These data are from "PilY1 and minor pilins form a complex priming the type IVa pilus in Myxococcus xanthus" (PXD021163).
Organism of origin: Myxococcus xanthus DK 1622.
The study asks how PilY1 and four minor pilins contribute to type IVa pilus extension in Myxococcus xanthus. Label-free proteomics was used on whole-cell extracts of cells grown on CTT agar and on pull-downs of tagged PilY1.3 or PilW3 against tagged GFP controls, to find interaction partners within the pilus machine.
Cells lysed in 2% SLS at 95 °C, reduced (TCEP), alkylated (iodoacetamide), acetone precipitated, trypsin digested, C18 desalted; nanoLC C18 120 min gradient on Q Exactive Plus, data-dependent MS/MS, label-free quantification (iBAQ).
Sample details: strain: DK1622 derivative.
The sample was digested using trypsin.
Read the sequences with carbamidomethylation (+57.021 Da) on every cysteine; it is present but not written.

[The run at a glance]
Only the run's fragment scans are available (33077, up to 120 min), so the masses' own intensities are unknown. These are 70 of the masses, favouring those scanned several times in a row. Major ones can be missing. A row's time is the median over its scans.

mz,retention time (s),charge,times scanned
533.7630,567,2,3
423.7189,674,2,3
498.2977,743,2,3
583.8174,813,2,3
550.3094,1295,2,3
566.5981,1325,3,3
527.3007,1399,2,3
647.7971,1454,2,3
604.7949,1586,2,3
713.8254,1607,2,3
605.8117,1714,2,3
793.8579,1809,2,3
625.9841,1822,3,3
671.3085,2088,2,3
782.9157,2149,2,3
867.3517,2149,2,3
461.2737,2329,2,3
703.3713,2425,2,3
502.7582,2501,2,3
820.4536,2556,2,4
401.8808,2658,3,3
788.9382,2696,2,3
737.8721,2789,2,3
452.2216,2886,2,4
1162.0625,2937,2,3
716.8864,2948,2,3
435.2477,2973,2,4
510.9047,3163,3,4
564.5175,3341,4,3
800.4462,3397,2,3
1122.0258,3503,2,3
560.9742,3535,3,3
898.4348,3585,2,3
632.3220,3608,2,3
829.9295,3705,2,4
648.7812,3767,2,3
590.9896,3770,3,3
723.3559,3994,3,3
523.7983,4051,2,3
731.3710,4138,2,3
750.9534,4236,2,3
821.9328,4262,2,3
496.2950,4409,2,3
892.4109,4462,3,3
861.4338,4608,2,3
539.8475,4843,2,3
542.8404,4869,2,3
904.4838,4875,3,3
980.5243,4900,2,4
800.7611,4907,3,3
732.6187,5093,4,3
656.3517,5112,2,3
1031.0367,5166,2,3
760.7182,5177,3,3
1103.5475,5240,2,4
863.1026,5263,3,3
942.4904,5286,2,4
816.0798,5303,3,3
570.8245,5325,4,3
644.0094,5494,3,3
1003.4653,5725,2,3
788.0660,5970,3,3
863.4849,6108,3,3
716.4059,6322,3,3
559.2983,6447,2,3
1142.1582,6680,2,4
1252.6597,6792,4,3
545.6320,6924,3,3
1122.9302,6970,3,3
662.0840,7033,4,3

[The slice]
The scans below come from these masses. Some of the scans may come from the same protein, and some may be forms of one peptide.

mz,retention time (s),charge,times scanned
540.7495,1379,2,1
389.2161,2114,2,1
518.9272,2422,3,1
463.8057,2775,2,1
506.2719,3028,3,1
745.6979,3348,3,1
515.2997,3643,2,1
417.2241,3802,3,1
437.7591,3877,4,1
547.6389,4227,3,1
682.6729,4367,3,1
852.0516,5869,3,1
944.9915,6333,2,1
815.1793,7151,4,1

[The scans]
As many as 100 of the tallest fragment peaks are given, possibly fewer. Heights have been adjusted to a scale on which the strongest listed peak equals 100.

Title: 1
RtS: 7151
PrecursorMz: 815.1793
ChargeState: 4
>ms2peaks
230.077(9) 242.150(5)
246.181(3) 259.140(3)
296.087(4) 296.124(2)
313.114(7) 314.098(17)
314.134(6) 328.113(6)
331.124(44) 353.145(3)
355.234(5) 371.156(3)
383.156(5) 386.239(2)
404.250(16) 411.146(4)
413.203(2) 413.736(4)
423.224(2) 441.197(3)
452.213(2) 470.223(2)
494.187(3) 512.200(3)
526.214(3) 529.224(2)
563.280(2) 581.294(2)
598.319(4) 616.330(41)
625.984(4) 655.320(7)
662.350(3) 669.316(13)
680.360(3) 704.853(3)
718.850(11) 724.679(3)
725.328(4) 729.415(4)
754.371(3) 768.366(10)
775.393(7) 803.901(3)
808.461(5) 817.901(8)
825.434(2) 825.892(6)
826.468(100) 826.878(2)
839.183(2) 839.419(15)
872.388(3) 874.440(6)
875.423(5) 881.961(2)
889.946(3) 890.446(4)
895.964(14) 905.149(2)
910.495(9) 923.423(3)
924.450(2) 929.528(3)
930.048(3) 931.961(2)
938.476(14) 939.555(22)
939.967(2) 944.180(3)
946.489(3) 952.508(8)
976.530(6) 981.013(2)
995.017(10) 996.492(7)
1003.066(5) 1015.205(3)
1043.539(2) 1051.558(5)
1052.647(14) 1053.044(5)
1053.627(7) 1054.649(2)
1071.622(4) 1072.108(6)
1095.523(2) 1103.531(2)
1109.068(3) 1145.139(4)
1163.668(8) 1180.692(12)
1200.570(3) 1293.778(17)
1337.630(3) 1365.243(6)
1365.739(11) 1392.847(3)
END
Marked peaks: internal-ND = 230.077, internal-IQ = 242.150, y(2) = 246.181, internal-DPT-H2O = 296.124, b(3)-H2O = 313.114, b(3)-NH3 = 314.098, internal-DPT = 314.134, internal-PDD = 328.113, b(3) = 331.124, internal-IQL = 355.234, internal-PDGT = 371.156, y(4)-H2O = 386.239, y(4) = 404.250, b(4)-NH3 = 411.146, y(8)^2+ = 413.736, internal-PLPD = 423.224, internal-PDDI = 441.197, internal-PDGTV = 470.223, b(5)-NH3 = 512.200, internal-PTPDD = 526.214, b(5) = 529.224, internal-PLPDGT = 581.294, y(6)-H2O = 598.319, y(6) = 616.330, internal-PDDIFH = 725.328, y(7) = 729.415, y(8)-H2O = 808.461, y(8) = 826.468, y(25)^3+ = 910.495, y(9) = 939.555, y(26)^3+ = 944.180, y(27)^3+ = 976.530, y(10) = 1052.647, b(20)^2+ = 1103.531, y(21)^2+ = 1145.139, y(11)-NH3 = 1163.668, y(11) = 1180.692, y(12) = 1293.778, y(25)^2+ = 1365.243, y(25)^2+ 13C = 1365.739, y(13) = 1392.847
Rank 1: TNDPTPDDIFHFGTLGHVIQLLPLPDGTVK
Reliability: 99%
Protein: Lon protease 1 (lon1, P36773)

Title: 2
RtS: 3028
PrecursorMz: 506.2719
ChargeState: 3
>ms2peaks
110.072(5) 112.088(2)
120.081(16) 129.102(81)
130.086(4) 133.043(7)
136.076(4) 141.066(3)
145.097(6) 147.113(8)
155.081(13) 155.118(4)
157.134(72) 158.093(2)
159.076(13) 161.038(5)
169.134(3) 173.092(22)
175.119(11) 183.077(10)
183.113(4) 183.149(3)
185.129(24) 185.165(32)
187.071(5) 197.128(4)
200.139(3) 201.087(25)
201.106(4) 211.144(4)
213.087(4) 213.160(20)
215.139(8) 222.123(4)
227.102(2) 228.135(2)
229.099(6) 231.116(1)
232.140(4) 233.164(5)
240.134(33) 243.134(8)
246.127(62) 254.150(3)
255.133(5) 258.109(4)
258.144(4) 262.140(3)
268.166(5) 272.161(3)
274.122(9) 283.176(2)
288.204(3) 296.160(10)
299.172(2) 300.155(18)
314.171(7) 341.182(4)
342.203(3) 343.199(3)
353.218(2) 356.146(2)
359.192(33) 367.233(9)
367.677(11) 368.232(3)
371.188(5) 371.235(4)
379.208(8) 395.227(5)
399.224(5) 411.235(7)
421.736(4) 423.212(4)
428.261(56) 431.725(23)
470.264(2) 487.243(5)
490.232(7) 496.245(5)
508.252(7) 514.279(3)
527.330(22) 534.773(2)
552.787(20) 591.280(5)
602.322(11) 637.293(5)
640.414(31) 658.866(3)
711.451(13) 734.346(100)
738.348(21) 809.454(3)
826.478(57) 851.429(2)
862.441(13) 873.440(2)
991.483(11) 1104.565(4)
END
Marked peaks: imm R-NH3 = 112.088, imm F = 120.081, y(1)-NH3 = 158.093, a(2) = 173.092, y(1) = 175.119, b(2)-H2O = 183.077, b(2) = 201.087, y(2) = 232.140, b(3)-H2O = 296.160, b(3) = 314.171, internal-VLE = 342.203, internal-PEE = 356.146, y(6)^2+ = 367.677, y(3) = 379.208, b(4)-H2O = 395.227, y(7)-NH3^2+ = 423.212, y(7)^2+ = 431.725, y(8)-H2O^2+ = 487.243, y(8)^2+ = 496.245, y(4) = 508.252, y(9)^2+ = 552.787, y(10)^2+ = 602.322, y(5) = 637.293, y(11)^2+ = 658.866, y(6) = 734.346, y(7) = 862.441, y(8) = 991.483, y(9) = 1104.565
Rank 1: EALVLEKPEEFGR
Reliability: 99%
Protein: Lon protease 1 (lon1, P36773)
Another precursor seems to contribute: ALDALVPVGR (2+), giving b(2) = 185.129, b(3) = 300.155, y(4) = 428.261, y(5) = 527.330, y(6) = 640.414, y(7) = 711.451, y(8) = 826.478

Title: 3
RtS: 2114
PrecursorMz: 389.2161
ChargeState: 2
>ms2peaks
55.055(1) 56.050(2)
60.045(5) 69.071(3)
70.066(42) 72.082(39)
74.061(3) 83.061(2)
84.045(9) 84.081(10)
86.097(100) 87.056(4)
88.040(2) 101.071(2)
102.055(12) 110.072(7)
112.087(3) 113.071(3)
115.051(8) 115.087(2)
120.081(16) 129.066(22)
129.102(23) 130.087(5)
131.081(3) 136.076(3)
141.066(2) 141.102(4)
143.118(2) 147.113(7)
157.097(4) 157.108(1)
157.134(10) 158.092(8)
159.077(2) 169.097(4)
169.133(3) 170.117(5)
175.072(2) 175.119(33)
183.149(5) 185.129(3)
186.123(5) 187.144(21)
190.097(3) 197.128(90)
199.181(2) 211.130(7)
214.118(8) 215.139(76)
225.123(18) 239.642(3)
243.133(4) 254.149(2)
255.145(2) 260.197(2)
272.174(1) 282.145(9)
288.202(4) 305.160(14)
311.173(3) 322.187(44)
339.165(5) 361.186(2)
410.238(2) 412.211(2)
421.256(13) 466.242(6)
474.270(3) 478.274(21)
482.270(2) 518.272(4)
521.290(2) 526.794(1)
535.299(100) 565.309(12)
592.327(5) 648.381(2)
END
Marked peaks: imm V = 72.082, imm E-H2O = 84.045, imm L/I = 86.097, internal-GG-CO = 87.056, a(1) = 102.055, imm R-NH3 = 112.087, internal-GG = 115.051, imm F = 120.081, internal-GV-CO = 129.102, internal-GV = 157.097, y(1)-H2O = 157.108, y(1)-NH3 = 158.092, y(1) = 175.119, internal-GGV = 214.118, a(2) = 215.139, b(2)-H2O = 225.123, y(4)^2+ = 239.642, b(2) = 243.133, b(3)-H2O = 282.145, y(2)-NH3 = 305.160, y(2) = 322.187, b(4)-H2O = 339.165, internal-GGVF = 361.186, y(3) = 421.256, y(4) = 478.274, y(5)-NH3 = 518.272, y(5) = 535.299, y(6) = 648.381
Rank 1: EIGGVFR
Reliability: 99%
Protein: Lon protease 1 (lon1, P36773)

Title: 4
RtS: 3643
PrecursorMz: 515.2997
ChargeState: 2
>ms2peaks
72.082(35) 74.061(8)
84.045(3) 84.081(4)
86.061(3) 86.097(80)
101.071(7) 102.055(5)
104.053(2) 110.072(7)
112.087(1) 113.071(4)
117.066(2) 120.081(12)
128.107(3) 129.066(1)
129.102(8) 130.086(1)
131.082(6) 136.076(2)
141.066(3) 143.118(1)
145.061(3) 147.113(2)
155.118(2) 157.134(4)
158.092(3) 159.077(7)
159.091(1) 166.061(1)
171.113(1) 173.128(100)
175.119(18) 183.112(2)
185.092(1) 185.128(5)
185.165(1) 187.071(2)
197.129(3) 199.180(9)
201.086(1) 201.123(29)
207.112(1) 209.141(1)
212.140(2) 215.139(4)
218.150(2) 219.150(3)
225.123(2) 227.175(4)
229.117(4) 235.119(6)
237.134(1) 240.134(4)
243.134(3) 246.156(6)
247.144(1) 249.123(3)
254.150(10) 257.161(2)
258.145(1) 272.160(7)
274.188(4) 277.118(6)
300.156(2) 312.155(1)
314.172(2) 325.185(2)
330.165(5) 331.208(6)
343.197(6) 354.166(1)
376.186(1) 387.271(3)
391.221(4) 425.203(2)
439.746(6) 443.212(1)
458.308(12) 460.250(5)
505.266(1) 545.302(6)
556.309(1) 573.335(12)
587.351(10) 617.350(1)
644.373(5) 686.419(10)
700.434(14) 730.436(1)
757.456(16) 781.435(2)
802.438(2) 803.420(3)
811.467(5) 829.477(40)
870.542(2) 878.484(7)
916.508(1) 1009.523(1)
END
Marked peaks: imm V = 72.082, a(1) = 74.061, imm E-H2O = 84.045, imm L/I = 86.097, imm E = 102.055, imm R-NH3 = 112.087, internal-AL-CO = 157.134, y(1)-NH3 = 158.092, a(2) = 173.128, y(1) = 175.119, b(2)-H2O = 183.112, internal-AL = 185.128, internal-EA = 201.086, b(2) = 201.123, internal-EL-CO = 215.139, internal-EL-H2O = 225.123, internal-VE = 229.117, internal-EL = 243.134, y(2)-NH3 = 257.161, y(2) = 274.188, b(3)-H2O = 312.155, internal-LEA = 314.172, b(3) = 330.165, y(3) = 387.271, internal-ELEA = 443.212, y(4) = 458.308, y(5) = 587.351, y(6) = 700.434, y(7)-H2O = 811.467, y(7) = 829.477
Rank 1: TVELEALVR
Reliability: 99%
Protein: Lon protease 1 (lon1, P36773)
Another precursor seems to contribute: ASIAILEGVR (2+), giving b(2) = 159.077, b(3) = 272.160, y(3) = 331.208, b(4) = 343.197, y(4) = 460.250, y(5) = 573.335, y(6) = 686.419, y(7) = 757.456, y(8) = 870.542

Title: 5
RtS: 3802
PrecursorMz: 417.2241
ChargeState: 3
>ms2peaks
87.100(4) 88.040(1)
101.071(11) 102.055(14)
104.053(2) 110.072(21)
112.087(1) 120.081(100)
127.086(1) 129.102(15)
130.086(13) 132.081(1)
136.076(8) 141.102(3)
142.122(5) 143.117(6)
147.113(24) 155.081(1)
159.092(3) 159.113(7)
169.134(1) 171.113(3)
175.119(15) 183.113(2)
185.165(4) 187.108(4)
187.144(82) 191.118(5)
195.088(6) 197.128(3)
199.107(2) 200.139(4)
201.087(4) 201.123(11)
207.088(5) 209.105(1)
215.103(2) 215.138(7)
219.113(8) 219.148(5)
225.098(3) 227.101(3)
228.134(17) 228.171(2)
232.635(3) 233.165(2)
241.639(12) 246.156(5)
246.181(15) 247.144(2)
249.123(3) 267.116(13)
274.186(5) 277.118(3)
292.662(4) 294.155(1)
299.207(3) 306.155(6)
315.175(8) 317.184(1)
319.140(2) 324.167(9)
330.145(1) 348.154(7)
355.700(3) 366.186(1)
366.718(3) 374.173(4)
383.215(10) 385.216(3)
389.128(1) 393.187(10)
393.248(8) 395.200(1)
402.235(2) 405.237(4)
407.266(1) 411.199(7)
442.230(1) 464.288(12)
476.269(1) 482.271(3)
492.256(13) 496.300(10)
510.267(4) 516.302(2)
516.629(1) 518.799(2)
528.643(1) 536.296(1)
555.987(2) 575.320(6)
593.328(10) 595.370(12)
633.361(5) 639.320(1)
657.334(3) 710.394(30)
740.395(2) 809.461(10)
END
Marked peaks: imm E = 102.055, imm H = 110.072, imm F = 120.081, y(1)-H2O = 129.102, y(1)-NH3 = 130.086, y(1) = 147.113, a(2) = 159.113, b(2) = 187.108, y(3)^2+ = 197.128, y(2)-H2O = 228.171, y(2) = 246.181, b(3)-H2O = 306.155, b(3) = 324.167, internal-FEA-H2O = 330.145, internal-FEA = 348.154, b(4)-H2O = 393.187, y(3) = 393.248, b(4) = 411.199, y(4) = 464.288, a(5) = 482.271, b(5)-H2O = 492.256, b(5) = 510.267, y(5)-H2O = 575.320, y(5) = 593.328, b(6)-H2O = 639.320, b(6) = 657.334, y(6) = 740.395
Rank 1: SVHSVFEAFVK
Reliability: 99%
Protein: Lon protease 1 (lon1, P36773)
Another precursor seems to contribute: TIGGLVDVLHAR (3+), giving y(1) = 175.119, b(2) = 215.138, y(2) = 246.156, y(3) = 383.215, y(4) = 496.300, y(5) = 595.370, y(6) = 710.394, y(7) = 809.461

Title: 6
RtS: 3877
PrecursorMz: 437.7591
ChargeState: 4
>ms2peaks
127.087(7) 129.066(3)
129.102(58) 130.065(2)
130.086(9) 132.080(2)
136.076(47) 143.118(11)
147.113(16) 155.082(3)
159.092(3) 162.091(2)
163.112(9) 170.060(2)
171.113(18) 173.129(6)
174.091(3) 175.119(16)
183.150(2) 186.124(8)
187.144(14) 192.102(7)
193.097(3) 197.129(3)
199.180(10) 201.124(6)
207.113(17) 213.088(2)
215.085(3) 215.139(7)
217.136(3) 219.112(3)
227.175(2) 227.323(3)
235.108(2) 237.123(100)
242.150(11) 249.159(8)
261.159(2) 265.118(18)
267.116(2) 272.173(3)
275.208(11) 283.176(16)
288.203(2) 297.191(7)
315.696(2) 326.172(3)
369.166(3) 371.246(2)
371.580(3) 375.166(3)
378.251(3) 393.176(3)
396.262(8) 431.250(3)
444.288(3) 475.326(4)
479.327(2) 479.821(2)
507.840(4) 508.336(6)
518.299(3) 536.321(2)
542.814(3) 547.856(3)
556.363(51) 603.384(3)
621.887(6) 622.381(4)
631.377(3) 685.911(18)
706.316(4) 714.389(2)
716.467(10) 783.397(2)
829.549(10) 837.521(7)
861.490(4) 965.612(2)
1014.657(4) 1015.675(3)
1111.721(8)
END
Marked peaks: internal-PG-CO = 127.087, internal-GA = 129.066, y(1)-H2O = 129.102, y(1)-NH3 = 130.086, imm Y = 136.076, internal-IG-CO = 143.118, y(1) = 147.113, internal-PG = 155.082, internal-IG = 171.113, internal-SL-CO = 173.129, internal-GK = 186.124, internal-LI-CO = 199.180, internal-SL = 201.124, internal-LI = 227.175, a(2) = 237.123, internal-IQ = 242.150, b(2) = 265.118, y(2) = 275.208, internal-PGK = 283.176, y(10)^3+ = 371.246, internal-PGKL = 396.262, y(4) = 475.326, y(8)^2+ = 479.327, y(9)^2+ = 507.840, y(10)-NH3^2+ = 547.856, y(10)^2+ = 556.363, y(5) = 603.384, y(11)^2+ = 621.887, y(13)^2+ = 685.911, y(6) = 716.467, y(7) = 829.549, y(9) = 1014.657, y(10) = 1111.721
Rank 1: TYIGAMPGKLIQSLKK
Reliability: 99%
Protein: Lon protease 1 (lon1, P36773)

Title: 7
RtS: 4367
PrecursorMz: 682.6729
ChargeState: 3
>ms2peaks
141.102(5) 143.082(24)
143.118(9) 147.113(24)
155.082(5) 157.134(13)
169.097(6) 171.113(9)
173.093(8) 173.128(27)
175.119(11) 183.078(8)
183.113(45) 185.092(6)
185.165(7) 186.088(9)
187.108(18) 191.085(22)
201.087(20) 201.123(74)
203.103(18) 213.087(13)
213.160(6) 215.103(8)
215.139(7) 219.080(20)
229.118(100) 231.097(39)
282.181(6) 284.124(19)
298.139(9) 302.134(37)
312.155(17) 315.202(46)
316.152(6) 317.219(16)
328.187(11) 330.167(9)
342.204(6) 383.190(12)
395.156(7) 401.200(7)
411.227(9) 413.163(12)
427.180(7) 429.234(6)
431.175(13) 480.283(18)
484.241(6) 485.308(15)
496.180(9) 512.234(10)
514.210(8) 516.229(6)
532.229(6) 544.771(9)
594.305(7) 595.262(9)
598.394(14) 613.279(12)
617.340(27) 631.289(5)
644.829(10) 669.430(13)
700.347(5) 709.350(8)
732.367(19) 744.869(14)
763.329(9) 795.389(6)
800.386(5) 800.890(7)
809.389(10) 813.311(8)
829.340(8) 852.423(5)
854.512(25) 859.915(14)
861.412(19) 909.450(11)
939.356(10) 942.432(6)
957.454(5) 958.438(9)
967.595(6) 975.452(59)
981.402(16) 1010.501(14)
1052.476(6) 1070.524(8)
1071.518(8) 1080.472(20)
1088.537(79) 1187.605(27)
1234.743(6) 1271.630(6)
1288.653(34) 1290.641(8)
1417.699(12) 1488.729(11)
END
Marked peaks: internal-GL-CO = 143.118, y(1) = 147.113, internal-GL = 171.113, internal-EA-CO = 173.093, internal-EA-H2O = 183.078, internal-VL-CO = 185.165, internal-DV-CO = 187.108, internal-EA = 201.087, a(2) = 201.123, internal-TE-CO = 203.103, internal-TE-H2O = 213.087, internal-VL = 213.160, internal-DV = 215.103, b(2) = 229.118, internal-TE = 231.097, internal-TEA-H2O = 284.124, internal-DVT-H2O = 298.139, internal-TEA = 302.134, internal-VTE-H2O = 312.155, internal-DVT = 316.152, y(3) = 317.219, b(3) = 328.187, internal-VTE = 330.167, internal-VTEA = 401.200, b(4)-H2O = 411.227, b(4) = 429.234, internal-TEAE = 431.175, y(4) = 480.283, internal-NEDH = 496.180, y(9)^2+ = 544.771, y(10)^2+ = 594.305, y(5) = 617.340, y(11)^2+ = 644.829, y(12)-H2O^2+ = 700.347, y(12)^2+ = 709.350, y(6) = 732.367, y(13)^2+ = 744.869, y(14)-H2O^2+ = 800.386, y(14)-H2O^2+ 13C = 800.890, y(14)^2+ = 809.389, y(15)^2+ = 859.915, y(7) = 861.412, y(16)^2+ = 909.450, y(8) = 975.452, y(9)-H2O = 1070.524, y(9)-NH3 = 1071.518, y(9) = 1088.537, y(10) = 1187.605, y(11)-NH3 = 1271.630, y(11) = 1288.653, y(12) = 1417.699, y(13) = 1488.729
Rank 1: LDVTEAETVLNEDHYGLK
Reliability: 99%
Protein: Lon protease 1 (lon1, P36773)

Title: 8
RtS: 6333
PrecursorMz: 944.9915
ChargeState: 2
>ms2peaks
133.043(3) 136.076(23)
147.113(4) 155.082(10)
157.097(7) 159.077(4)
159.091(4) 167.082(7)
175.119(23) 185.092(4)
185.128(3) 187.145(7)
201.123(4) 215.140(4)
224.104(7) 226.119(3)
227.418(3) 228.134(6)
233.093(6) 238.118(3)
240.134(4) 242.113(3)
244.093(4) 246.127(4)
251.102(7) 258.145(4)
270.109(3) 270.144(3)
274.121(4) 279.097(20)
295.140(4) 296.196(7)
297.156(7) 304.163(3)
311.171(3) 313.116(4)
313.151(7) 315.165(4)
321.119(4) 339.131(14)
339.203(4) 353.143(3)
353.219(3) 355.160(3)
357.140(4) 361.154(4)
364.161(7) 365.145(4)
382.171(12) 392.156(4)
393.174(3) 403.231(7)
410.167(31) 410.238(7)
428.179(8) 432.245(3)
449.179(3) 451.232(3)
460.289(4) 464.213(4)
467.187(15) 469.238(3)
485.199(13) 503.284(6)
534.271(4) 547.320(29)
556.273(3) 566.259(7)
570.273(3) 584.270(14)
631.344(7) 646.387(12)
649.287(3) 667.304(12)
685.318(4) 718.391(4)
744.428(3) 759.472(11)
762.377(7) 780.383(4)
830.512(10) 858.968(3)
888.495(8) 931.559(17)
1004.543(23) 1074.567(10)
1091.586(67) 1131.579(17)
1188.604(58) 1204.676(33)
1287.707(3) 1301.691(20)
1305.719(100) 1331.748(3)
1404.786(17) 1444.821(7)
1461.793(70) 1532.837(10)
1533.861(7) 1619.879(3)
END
Marked peaks: imm C(cam) = 133.043, internal-GP = 155.082, internal-GV = 157.097, internal-SA = 159.077, internal-PS-H2O = 167.082, y(1) = 175.119, internal-PS = 185.092, internal-AL = 185.128, internal-TI-CO = 187.145, internal-VT = 201.123, internal-TI = 215.140, internal-AGV = 228.134, internal-GVT-H2O = 240.134, a(3) = 242.113, internal-IC-CO = 246.127, internal-GVT = 258.145, b(3) = 270.109, internal-IC = 274.121, internal-GPSA = 313.151, internal-SAGV = 315.165, b(4)-H2O = 339.131, b(4) = 357.140, b(5)-H2O = 410.167, b(5) = 428.179, y(4) = 460.289, b(6)-H2O = 467.187, b(6) = 485.199, y(5) = 547.320, a(7) = 556.273, b(7)-H2O = 566.259, b(7) = 584.270, y(6) = 646.387, b(8)-H2O = 667.304, b(8) = 685.318, y(7) = 759.472, b(9)-H2O = 780.383, y(8) = 830.512, y(17)^2+ = 858.968, y(9) = 931.559, y(10)-NH3 = 1074.567, y(10) = 1091.586, y(11) = 1204.676, y(12)-H2O = 1287.707, y(12) = 1305.719, y(13) = 1404.786, y(14) = 1461.793, y(15) = 1532.837, y(16) = 1619.879
Rank 1: DGPSAGVTICTALVSALTR
Reliability: 99%
Protein: Lon protease 1 (lon1, P36773)

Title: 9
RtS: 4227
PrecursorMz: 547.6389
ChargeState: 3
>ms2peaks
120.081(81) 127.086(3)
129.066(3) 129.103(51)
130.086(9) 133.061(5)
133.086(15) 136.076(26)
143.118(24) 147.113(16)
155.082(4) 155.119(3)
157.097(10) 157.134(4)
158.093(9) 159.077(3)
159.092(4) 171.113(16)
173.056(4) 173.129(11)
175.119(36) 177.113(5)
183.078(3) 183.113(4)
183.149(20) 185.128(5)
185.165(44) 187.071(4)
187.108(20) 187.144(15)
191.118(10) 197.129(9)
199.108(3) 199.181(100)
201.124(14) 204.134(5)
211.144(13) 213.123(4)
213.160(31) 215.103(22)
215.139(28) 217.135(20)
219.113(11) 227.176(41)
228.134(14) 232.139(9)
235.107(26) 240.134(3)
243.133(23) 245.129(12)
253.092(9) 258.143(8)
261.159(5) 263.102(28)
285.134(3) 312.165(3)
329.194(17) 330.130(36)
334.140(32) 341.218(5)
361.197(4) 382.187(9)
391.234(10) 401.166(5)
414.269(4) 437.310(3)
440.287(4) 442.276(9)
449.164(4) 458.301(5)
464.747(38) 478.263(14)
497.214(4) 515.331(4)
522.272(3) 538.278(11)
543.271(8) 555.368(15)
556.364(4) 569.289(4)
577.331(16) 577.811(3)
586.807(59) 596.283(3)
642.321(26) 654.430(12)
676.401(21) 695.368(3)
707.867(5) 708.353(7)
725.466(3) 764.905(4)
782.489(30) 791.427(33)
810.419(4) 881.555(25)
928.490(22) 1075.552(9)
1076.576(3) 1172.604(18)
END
Marked peaks: imm F = 120.081, y(1)-NH3 = 158.093, y(1) = 175.119, a(2) = 199.181, b(2) = 227.176, internal-PFH = 382.187, y(8)^2+ = 464.747, y(4) = 478.263, internal-PFHD = 497.214, y(9)^2+ = 538.278, y(5) = 577.331, y(10)^2+ = 586.807, internal-PFHDV = 596.283, y(11)-H2O^2+ = 642.321, y(6) = 676.401, y(12)^2+ = 707.867, y(7) = 791.427, y(8) = 928.490, y(9) = 1075.552, y(10) = 1172.604
Rank 1: LLLEPFHDVVTTTR
Reliability: 99%
Protein: histidine kinase (MXAN_6855, Q1CXA1)

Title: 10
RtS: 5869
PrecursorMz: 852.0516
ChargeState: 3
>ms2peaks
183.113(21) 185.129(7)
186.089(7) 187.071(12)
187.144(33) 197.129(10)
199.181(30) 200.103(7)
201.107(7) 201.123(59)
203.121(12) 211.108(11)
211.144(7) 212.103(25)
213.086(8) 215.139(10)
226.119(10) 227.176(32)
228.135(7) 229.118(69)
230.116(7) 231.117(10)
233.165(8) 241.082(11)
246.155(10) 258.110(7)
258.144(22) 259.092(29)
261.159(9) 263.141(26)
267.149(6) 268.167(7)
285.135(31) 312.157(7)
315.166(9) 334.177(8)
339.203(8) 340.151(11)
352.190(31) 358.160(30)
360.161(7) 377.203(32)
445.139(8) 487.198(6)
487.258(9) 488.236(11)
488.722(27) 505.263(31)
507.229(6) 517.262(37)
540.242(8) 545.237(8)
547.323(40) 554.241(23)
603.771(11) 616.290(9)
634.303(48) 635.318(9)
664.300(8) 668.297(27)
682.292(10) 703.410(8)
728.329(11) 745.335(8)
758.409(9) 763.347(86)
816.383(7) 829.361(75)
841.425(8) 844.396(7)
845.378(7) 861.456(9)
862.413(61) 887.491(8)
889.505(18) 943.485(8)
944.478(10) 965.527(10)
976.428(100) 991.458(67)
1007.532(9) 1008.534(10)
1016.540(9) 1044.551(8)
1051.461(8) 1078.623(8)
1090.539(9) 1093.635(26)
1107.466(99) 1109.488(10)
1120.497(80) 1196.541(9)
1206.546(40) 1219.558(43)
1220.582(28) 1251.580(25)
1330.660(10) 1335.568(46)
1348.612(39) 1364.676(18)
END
Marked peaks: internal-DA = 187.071, internal-VE-CO = 201.123, internal-MV-CO = 203.121, internal-VE-H2O = 211.108, internal-PN = 212.103, internal-VE = 229.118, internal-QT = 230.116, internal-MV = 231.117, internal-EE-H2O = 241.082, internal-EQ = 258.110, y(2)-H2O = 258.144, internal-EE = 259.092, b(2) = 285.135, internal-EVE-H2O = 340.151, internal-EVE = 358.160, internal-MVE = 360.161, y(3) = 377.203, y(4)-H2O = 487.258, y(4)-NH3 = 488.236, b(8)^2+ = 488.722, y(4) = 505.263, internal-FMVE = 507.229, b(9)-H2O^2+ = 545.237, b(9)^2+ = 554.241, b(10)^2+ = 603.771, y(5)-H2O = 616.290, y(5) = 634.303, b(11)^2+ = 668.297, b(6) = 682.292, y(6)-H2O = 745.335, y(6) = 763.347, b(7) = 829.361, y(7)-H2O = 844.396, y(7)-NH3 = 845.378, y(7) = 862.413, b(8) = 976.428, y(8) = 991.458, b(9) = 1107.466, y(9) = 1120.497, b(10) = 1206.546, y(10) = 1219.558, b(11) = 1335.568, y(11) = 1348.612
Rank 1: FHPNDAFFMVEVEEVEEQTEK
Reliability: 99%
Protein: Lon protease 1 (lon1, P36773)

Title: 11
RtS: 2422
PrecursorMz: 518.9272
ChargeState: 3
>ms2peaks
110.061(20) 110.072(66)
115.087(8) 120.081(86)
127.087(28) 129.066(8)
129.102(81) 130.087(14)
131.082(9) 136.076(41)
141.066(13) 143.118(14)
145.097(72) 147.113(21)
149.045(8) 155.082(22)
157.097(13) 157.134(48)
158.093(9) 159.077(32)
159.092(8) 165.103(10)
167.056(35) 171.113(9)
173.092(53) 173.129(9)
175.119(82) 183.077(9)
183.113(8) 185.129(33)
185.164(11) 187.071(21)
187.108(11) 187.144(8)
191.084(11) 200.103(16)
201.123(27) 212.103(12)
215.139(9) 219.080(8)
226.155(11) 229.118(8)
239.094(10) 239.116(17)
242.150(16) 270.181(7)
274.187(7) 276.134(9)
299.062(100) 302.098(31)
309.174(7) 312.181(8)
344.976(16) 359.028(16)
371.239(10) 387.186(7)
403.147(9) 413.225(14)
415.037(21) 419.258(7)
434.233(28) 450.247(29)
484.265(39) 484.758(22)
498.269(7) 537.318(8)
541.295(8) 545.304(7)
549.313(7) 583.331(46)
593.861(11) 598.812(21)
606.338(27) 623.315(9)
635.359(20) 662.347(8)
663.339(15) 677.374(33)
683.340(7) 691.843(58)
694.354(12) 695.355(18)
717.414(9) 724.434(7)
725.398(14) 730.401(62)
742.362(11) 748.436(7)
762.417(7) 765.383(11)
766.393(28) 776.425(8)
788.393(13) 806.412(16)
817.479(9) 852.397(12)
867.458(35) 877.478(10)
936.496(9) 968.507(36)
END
Marked peaks: imm H = 110.072, imm F = 120.081, a(2) = 145.097, b(2)-H2O = 155.082, y(1)-NH3 = 158.093, b(2) = 173.092, y(1) = 175.119, b(3)-H2O = 212.103, internal-GED = 302.098, y(2) = 312.181, internal-TGED = 403.147, y(3) = 413.225, y(7)^2+ = 434.233, y(4) = 484.265, y(8)^2+ = 484.758, y(9)^2+ = 541.295, y(5) = 583.331, y(10)^2+ = 598.812, y(11)^2+ = 663.339, y(12)^2+ = 691.843, y(6) = 730.401, y(13)^2+ = 742.362, y(7) = 867.458, y(8) = 968.507
Rank 1: ATGEDITHFVATHR
Reliability: 99%
Protein: histidine kinase (MXAN_6855, Q1CXA1)

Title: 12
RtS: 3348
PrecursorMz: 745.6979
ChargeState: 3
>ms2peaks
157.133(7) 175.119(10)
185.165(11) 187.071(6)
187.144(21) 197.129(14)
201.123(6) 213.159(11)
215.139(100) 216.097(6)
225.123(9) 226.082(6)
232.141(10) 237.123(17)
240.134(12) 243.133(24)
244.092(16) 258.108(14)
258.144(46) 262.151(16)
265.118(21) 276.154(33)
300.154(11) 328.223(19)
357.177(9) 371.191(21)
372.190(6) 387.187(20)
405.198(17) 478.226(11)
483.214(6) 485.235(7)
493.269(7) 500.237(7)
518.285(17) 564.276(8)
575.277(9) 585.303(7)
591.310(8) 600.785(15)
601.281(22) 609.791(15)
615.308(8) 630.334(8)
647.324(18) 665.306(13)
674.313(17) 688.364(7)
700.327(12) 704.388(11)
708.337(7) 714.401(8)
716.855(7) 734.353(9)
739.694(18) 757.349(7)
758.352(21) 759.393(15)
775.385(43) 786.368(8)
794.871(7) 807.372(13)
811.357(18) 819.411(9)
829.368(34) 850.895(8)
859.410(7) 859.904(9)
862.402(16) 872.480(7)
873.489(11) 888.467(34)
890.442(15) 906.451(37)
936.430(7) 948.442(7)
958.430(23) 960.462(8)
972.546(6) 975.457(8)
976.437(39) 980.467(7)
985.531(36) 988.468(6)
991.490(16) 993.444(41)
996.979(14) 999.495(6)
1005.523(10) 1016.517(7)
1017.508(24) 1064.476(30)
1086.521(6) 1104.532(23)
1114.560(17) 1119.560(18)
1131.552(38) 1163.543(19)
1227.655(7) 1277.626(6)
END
Marked peaks: internal-GE = 187.071, a(2) = 215.139, internal-NE-CO = 216.097, b(2)-H2O = 225.123, internal-NE-H2O = 226.082, b(2) = 243.133, internal-NE = 244.092, internal-QE = 258.108, y(2)-H2O = 258.144, y(2) = 276.154, b(3) = 300.154, internal-NEI = 357.177, internal-EIQ = 371.191, internal-KNE = 372.190, y(3)-H2O = 387.187, y(3) = 405.198, internal-NEIQ = 485.235, internal-EIQE = 500.237, y(4) = 518.285, b(5) = 585.303, b(10)-H2O^2+ = 600.785, b(10)-NH3^2+ = 601.281, b(10)^2+ = 609.791, y(5) = 647.324, b(11)-H2O^2+ = 665.306, b(11)^2+ = 674.313, b(6) = 700.327, precursor-H2O^3+ = 739.694, y(6)-NH3 = 758.352, y(6) = 775.385, b(13)-NH3^2+ = 786.368, b(7)-H2O = 811.357, b(7) = 829.368, b(14)-NH3^2+ = 850.895, b(14)^2+ = 859.410, y(7) = 888.467, a(8) = 948.442, b(8)-H2O = 958.430, b(8) = 976.437, b(16)^2+ = 980.467, y(16)-NH3^2+ = 988.468, y(16)^2+ = 996.979, y(8)-H2O = 999.495, y(8) = 1017.508, b(9)-H2O = 1086.521, b(9) = 1104.532, y(9) = 1131.552
Rank 1: ELGERDEFKNEIQEIEEK
Reliability: 99%
Protein: Lon protease 1 (lon1, P36773)
Another precursor seems to contribute: TLIVAGEGWGTGSSR (2+), giving y(1) = 175.119, y(2) = 262.151, b(3) = 328.223, y(6) = 564.276, y(8) = 807.372, y(10) = 993.444, y(11) = 1064.476, y(12) = 1163.543

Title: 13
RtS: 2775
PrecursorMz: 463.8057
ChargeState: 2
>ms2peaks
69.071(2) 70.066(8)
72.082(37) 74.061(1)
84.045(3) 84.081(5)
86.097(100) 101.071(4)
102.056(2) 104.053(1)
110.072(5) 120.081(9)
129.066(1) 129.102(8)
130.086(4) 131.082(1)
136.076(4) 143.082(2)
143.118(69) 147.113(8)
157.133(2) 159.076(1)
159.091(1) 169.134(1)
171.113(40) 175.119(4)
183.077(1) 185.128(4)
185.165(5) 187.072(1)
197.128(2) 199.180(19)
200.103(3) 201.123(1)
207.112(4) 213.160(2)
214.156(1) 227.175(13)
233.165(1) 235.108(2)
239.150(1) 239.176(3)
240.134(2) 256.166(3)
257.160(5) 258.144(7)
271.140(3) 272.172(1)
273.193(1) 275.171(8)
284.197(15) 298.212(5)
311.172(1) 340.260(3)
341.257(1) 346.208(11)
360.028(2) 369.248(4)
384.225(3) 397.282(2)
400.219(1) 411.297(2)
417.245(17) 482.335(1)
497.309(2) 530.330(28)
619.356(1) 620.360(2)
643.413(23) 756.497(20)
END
Marked peaks: imm V = 72.082, imm Q-NH3 = 84.045, imm K-NH3 = 84.081, imm L/I = 86.097, imm Q = 101.071, y(1)-H2O = 129.102, y(1)-NH3 = 130.086, internal-AA = 143.082, a(2) = 143.118, y(1) = 147.113, internal-LA-CO = 157.133, b(2) = 171.113, internal-LA = 185.128, internal-VI-CO = 185.165, internal-IL-CO = 199.180, internal-AQ = 200.103, internal-VI = 213.160, internal-IL = 227.175, internal-LAA = 256.166, y(2)-H2O = 257.160, y(2)-NH3 = 258.144, internal-AAQ = 271.140, y(2) = 275.171, b(3) = 284.197, internal-LLA = 298.212, internal-ILL = 340.260, y(3) = 346.208, internal-LLAA = 369.248, internal-LAAQ = 384.225, b(4) = 397.282, y(4)-NH3 = 400.219, internal-ILLA = 411.297, y(4) = 417.245, y(5) = 530.330, y(6) = 643.413, y(7) = 756.497
Rank 1: AVILLAAQK
Reliability: 99%
Protein: Lon protease 1 (lon1, P36773)

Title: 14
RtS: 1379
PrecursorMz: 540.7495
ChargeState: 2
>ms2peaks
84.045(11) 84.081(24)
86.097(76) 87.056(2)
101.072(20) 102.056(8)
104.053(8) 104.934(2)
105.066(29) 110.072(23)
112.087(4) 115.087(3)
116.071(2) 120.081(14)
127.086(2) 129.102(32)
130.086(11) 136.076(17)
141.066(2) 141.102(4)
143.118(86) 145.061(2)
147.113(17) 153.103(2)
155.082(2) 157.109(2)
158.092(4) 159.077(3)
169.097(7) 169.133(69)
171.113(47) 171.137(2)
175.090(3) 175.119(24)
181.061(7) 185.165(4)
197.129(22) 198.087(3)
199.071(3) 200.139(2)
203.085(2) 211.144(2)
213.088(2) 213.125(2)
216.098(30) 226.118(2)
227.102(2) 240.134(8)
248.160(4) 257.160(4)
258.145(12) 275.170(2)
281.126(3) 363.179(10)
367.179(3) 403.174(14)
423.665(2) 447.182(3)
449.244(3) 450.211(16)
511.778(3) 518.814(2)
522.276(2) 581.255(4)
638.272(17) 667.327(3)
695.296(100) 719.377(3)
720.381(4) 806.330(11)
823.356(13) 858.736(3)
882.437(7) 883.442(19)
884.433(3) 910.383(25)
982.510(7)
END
Marked peaks: imm Q-NH3 = 84.045, imm L/I = 86.097, imm Q = 101.072, imm M = 104.053, imm R-NH3 = 112.087, a(2) = 143.118, internal-SG = 145.061, b(2)-H2O = 153.103, y(1)-H2O = 157.109, y(1)-NH3 = 158.092, b(2) = 171.113, y(1) = 175.119, internal-SQ-H2O = 198.087, internal-SQ = 216.098, b(3)-H2O = 240.134, b(3) = 258.145, y(3) = 363.179, y(8)-H2O^2+ = 403.174, y(9)-NH3^2+ = 447.182, y(4) = 450.211, y(5) = 581.255, y(6) = 638.272, y(7) = 695.296, y(8)-NH3 = 806.330, y(8) = 823.356, y(9) = 910.383
Rank 1: GLSQGGMSGMR
Reliability: 99%
Protein: histidine kinase (MXAN_6855, Q1CXA1)

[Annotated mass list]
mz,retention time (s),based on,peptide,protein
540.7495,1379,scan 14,GLSQGGMSGMR,histidine kinase (Q1CXA1)
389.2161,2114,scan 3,EIGGVFR,lon1
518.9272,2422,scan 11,ATGEDITHFVATHR,histidine kinase (Q1CXA1)
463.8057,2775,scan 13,AVILLAAQK,lon1
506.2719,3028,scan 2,EALVLEKPEEFGR,lon1
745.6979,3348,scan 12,ELGERDEFKNEIQEIEEK,lon1
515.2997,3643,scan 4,TVELEALVR,lon1
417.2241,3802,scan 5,SVHSVFEAFVK,lon1
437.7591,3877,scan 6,TYIGAMPGKLIQSLKK,lon1
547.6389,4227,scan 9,LLLEPFHDVVTTTR,histidine kinase (Q1CXA1)
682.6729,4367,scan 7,LDVTEAETVLNEDHYGLK,lon1
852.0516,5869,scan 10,FHPNDAFFMVEVEEVEEQTEK,lon1
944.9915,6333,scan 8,DGPSAGVTICTALVSALTR,lon1
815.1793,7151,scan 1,TNDPTPDDIFHFGTLGHVIQLLPLPDGTVK,lon1

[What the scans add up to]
- Scans 1, 2, 3, 4, 5, 6, 7, 8, 10, 12 and 13: 11 peptides of Lon protease 1 (lon1, P36773). These scans cover residues 60-68, 72-101, 115-155, 252-269, 323-340, 409-424, 560-566, 688-706 and 781-793 of its 817 residues.
- Scans 9, 11 and 14: 3 peptides of histidine kinase (MXAN_6855, Q1CXA1). These scans cover residues 418-431, 480-490 and 716-729 of its 842 residues.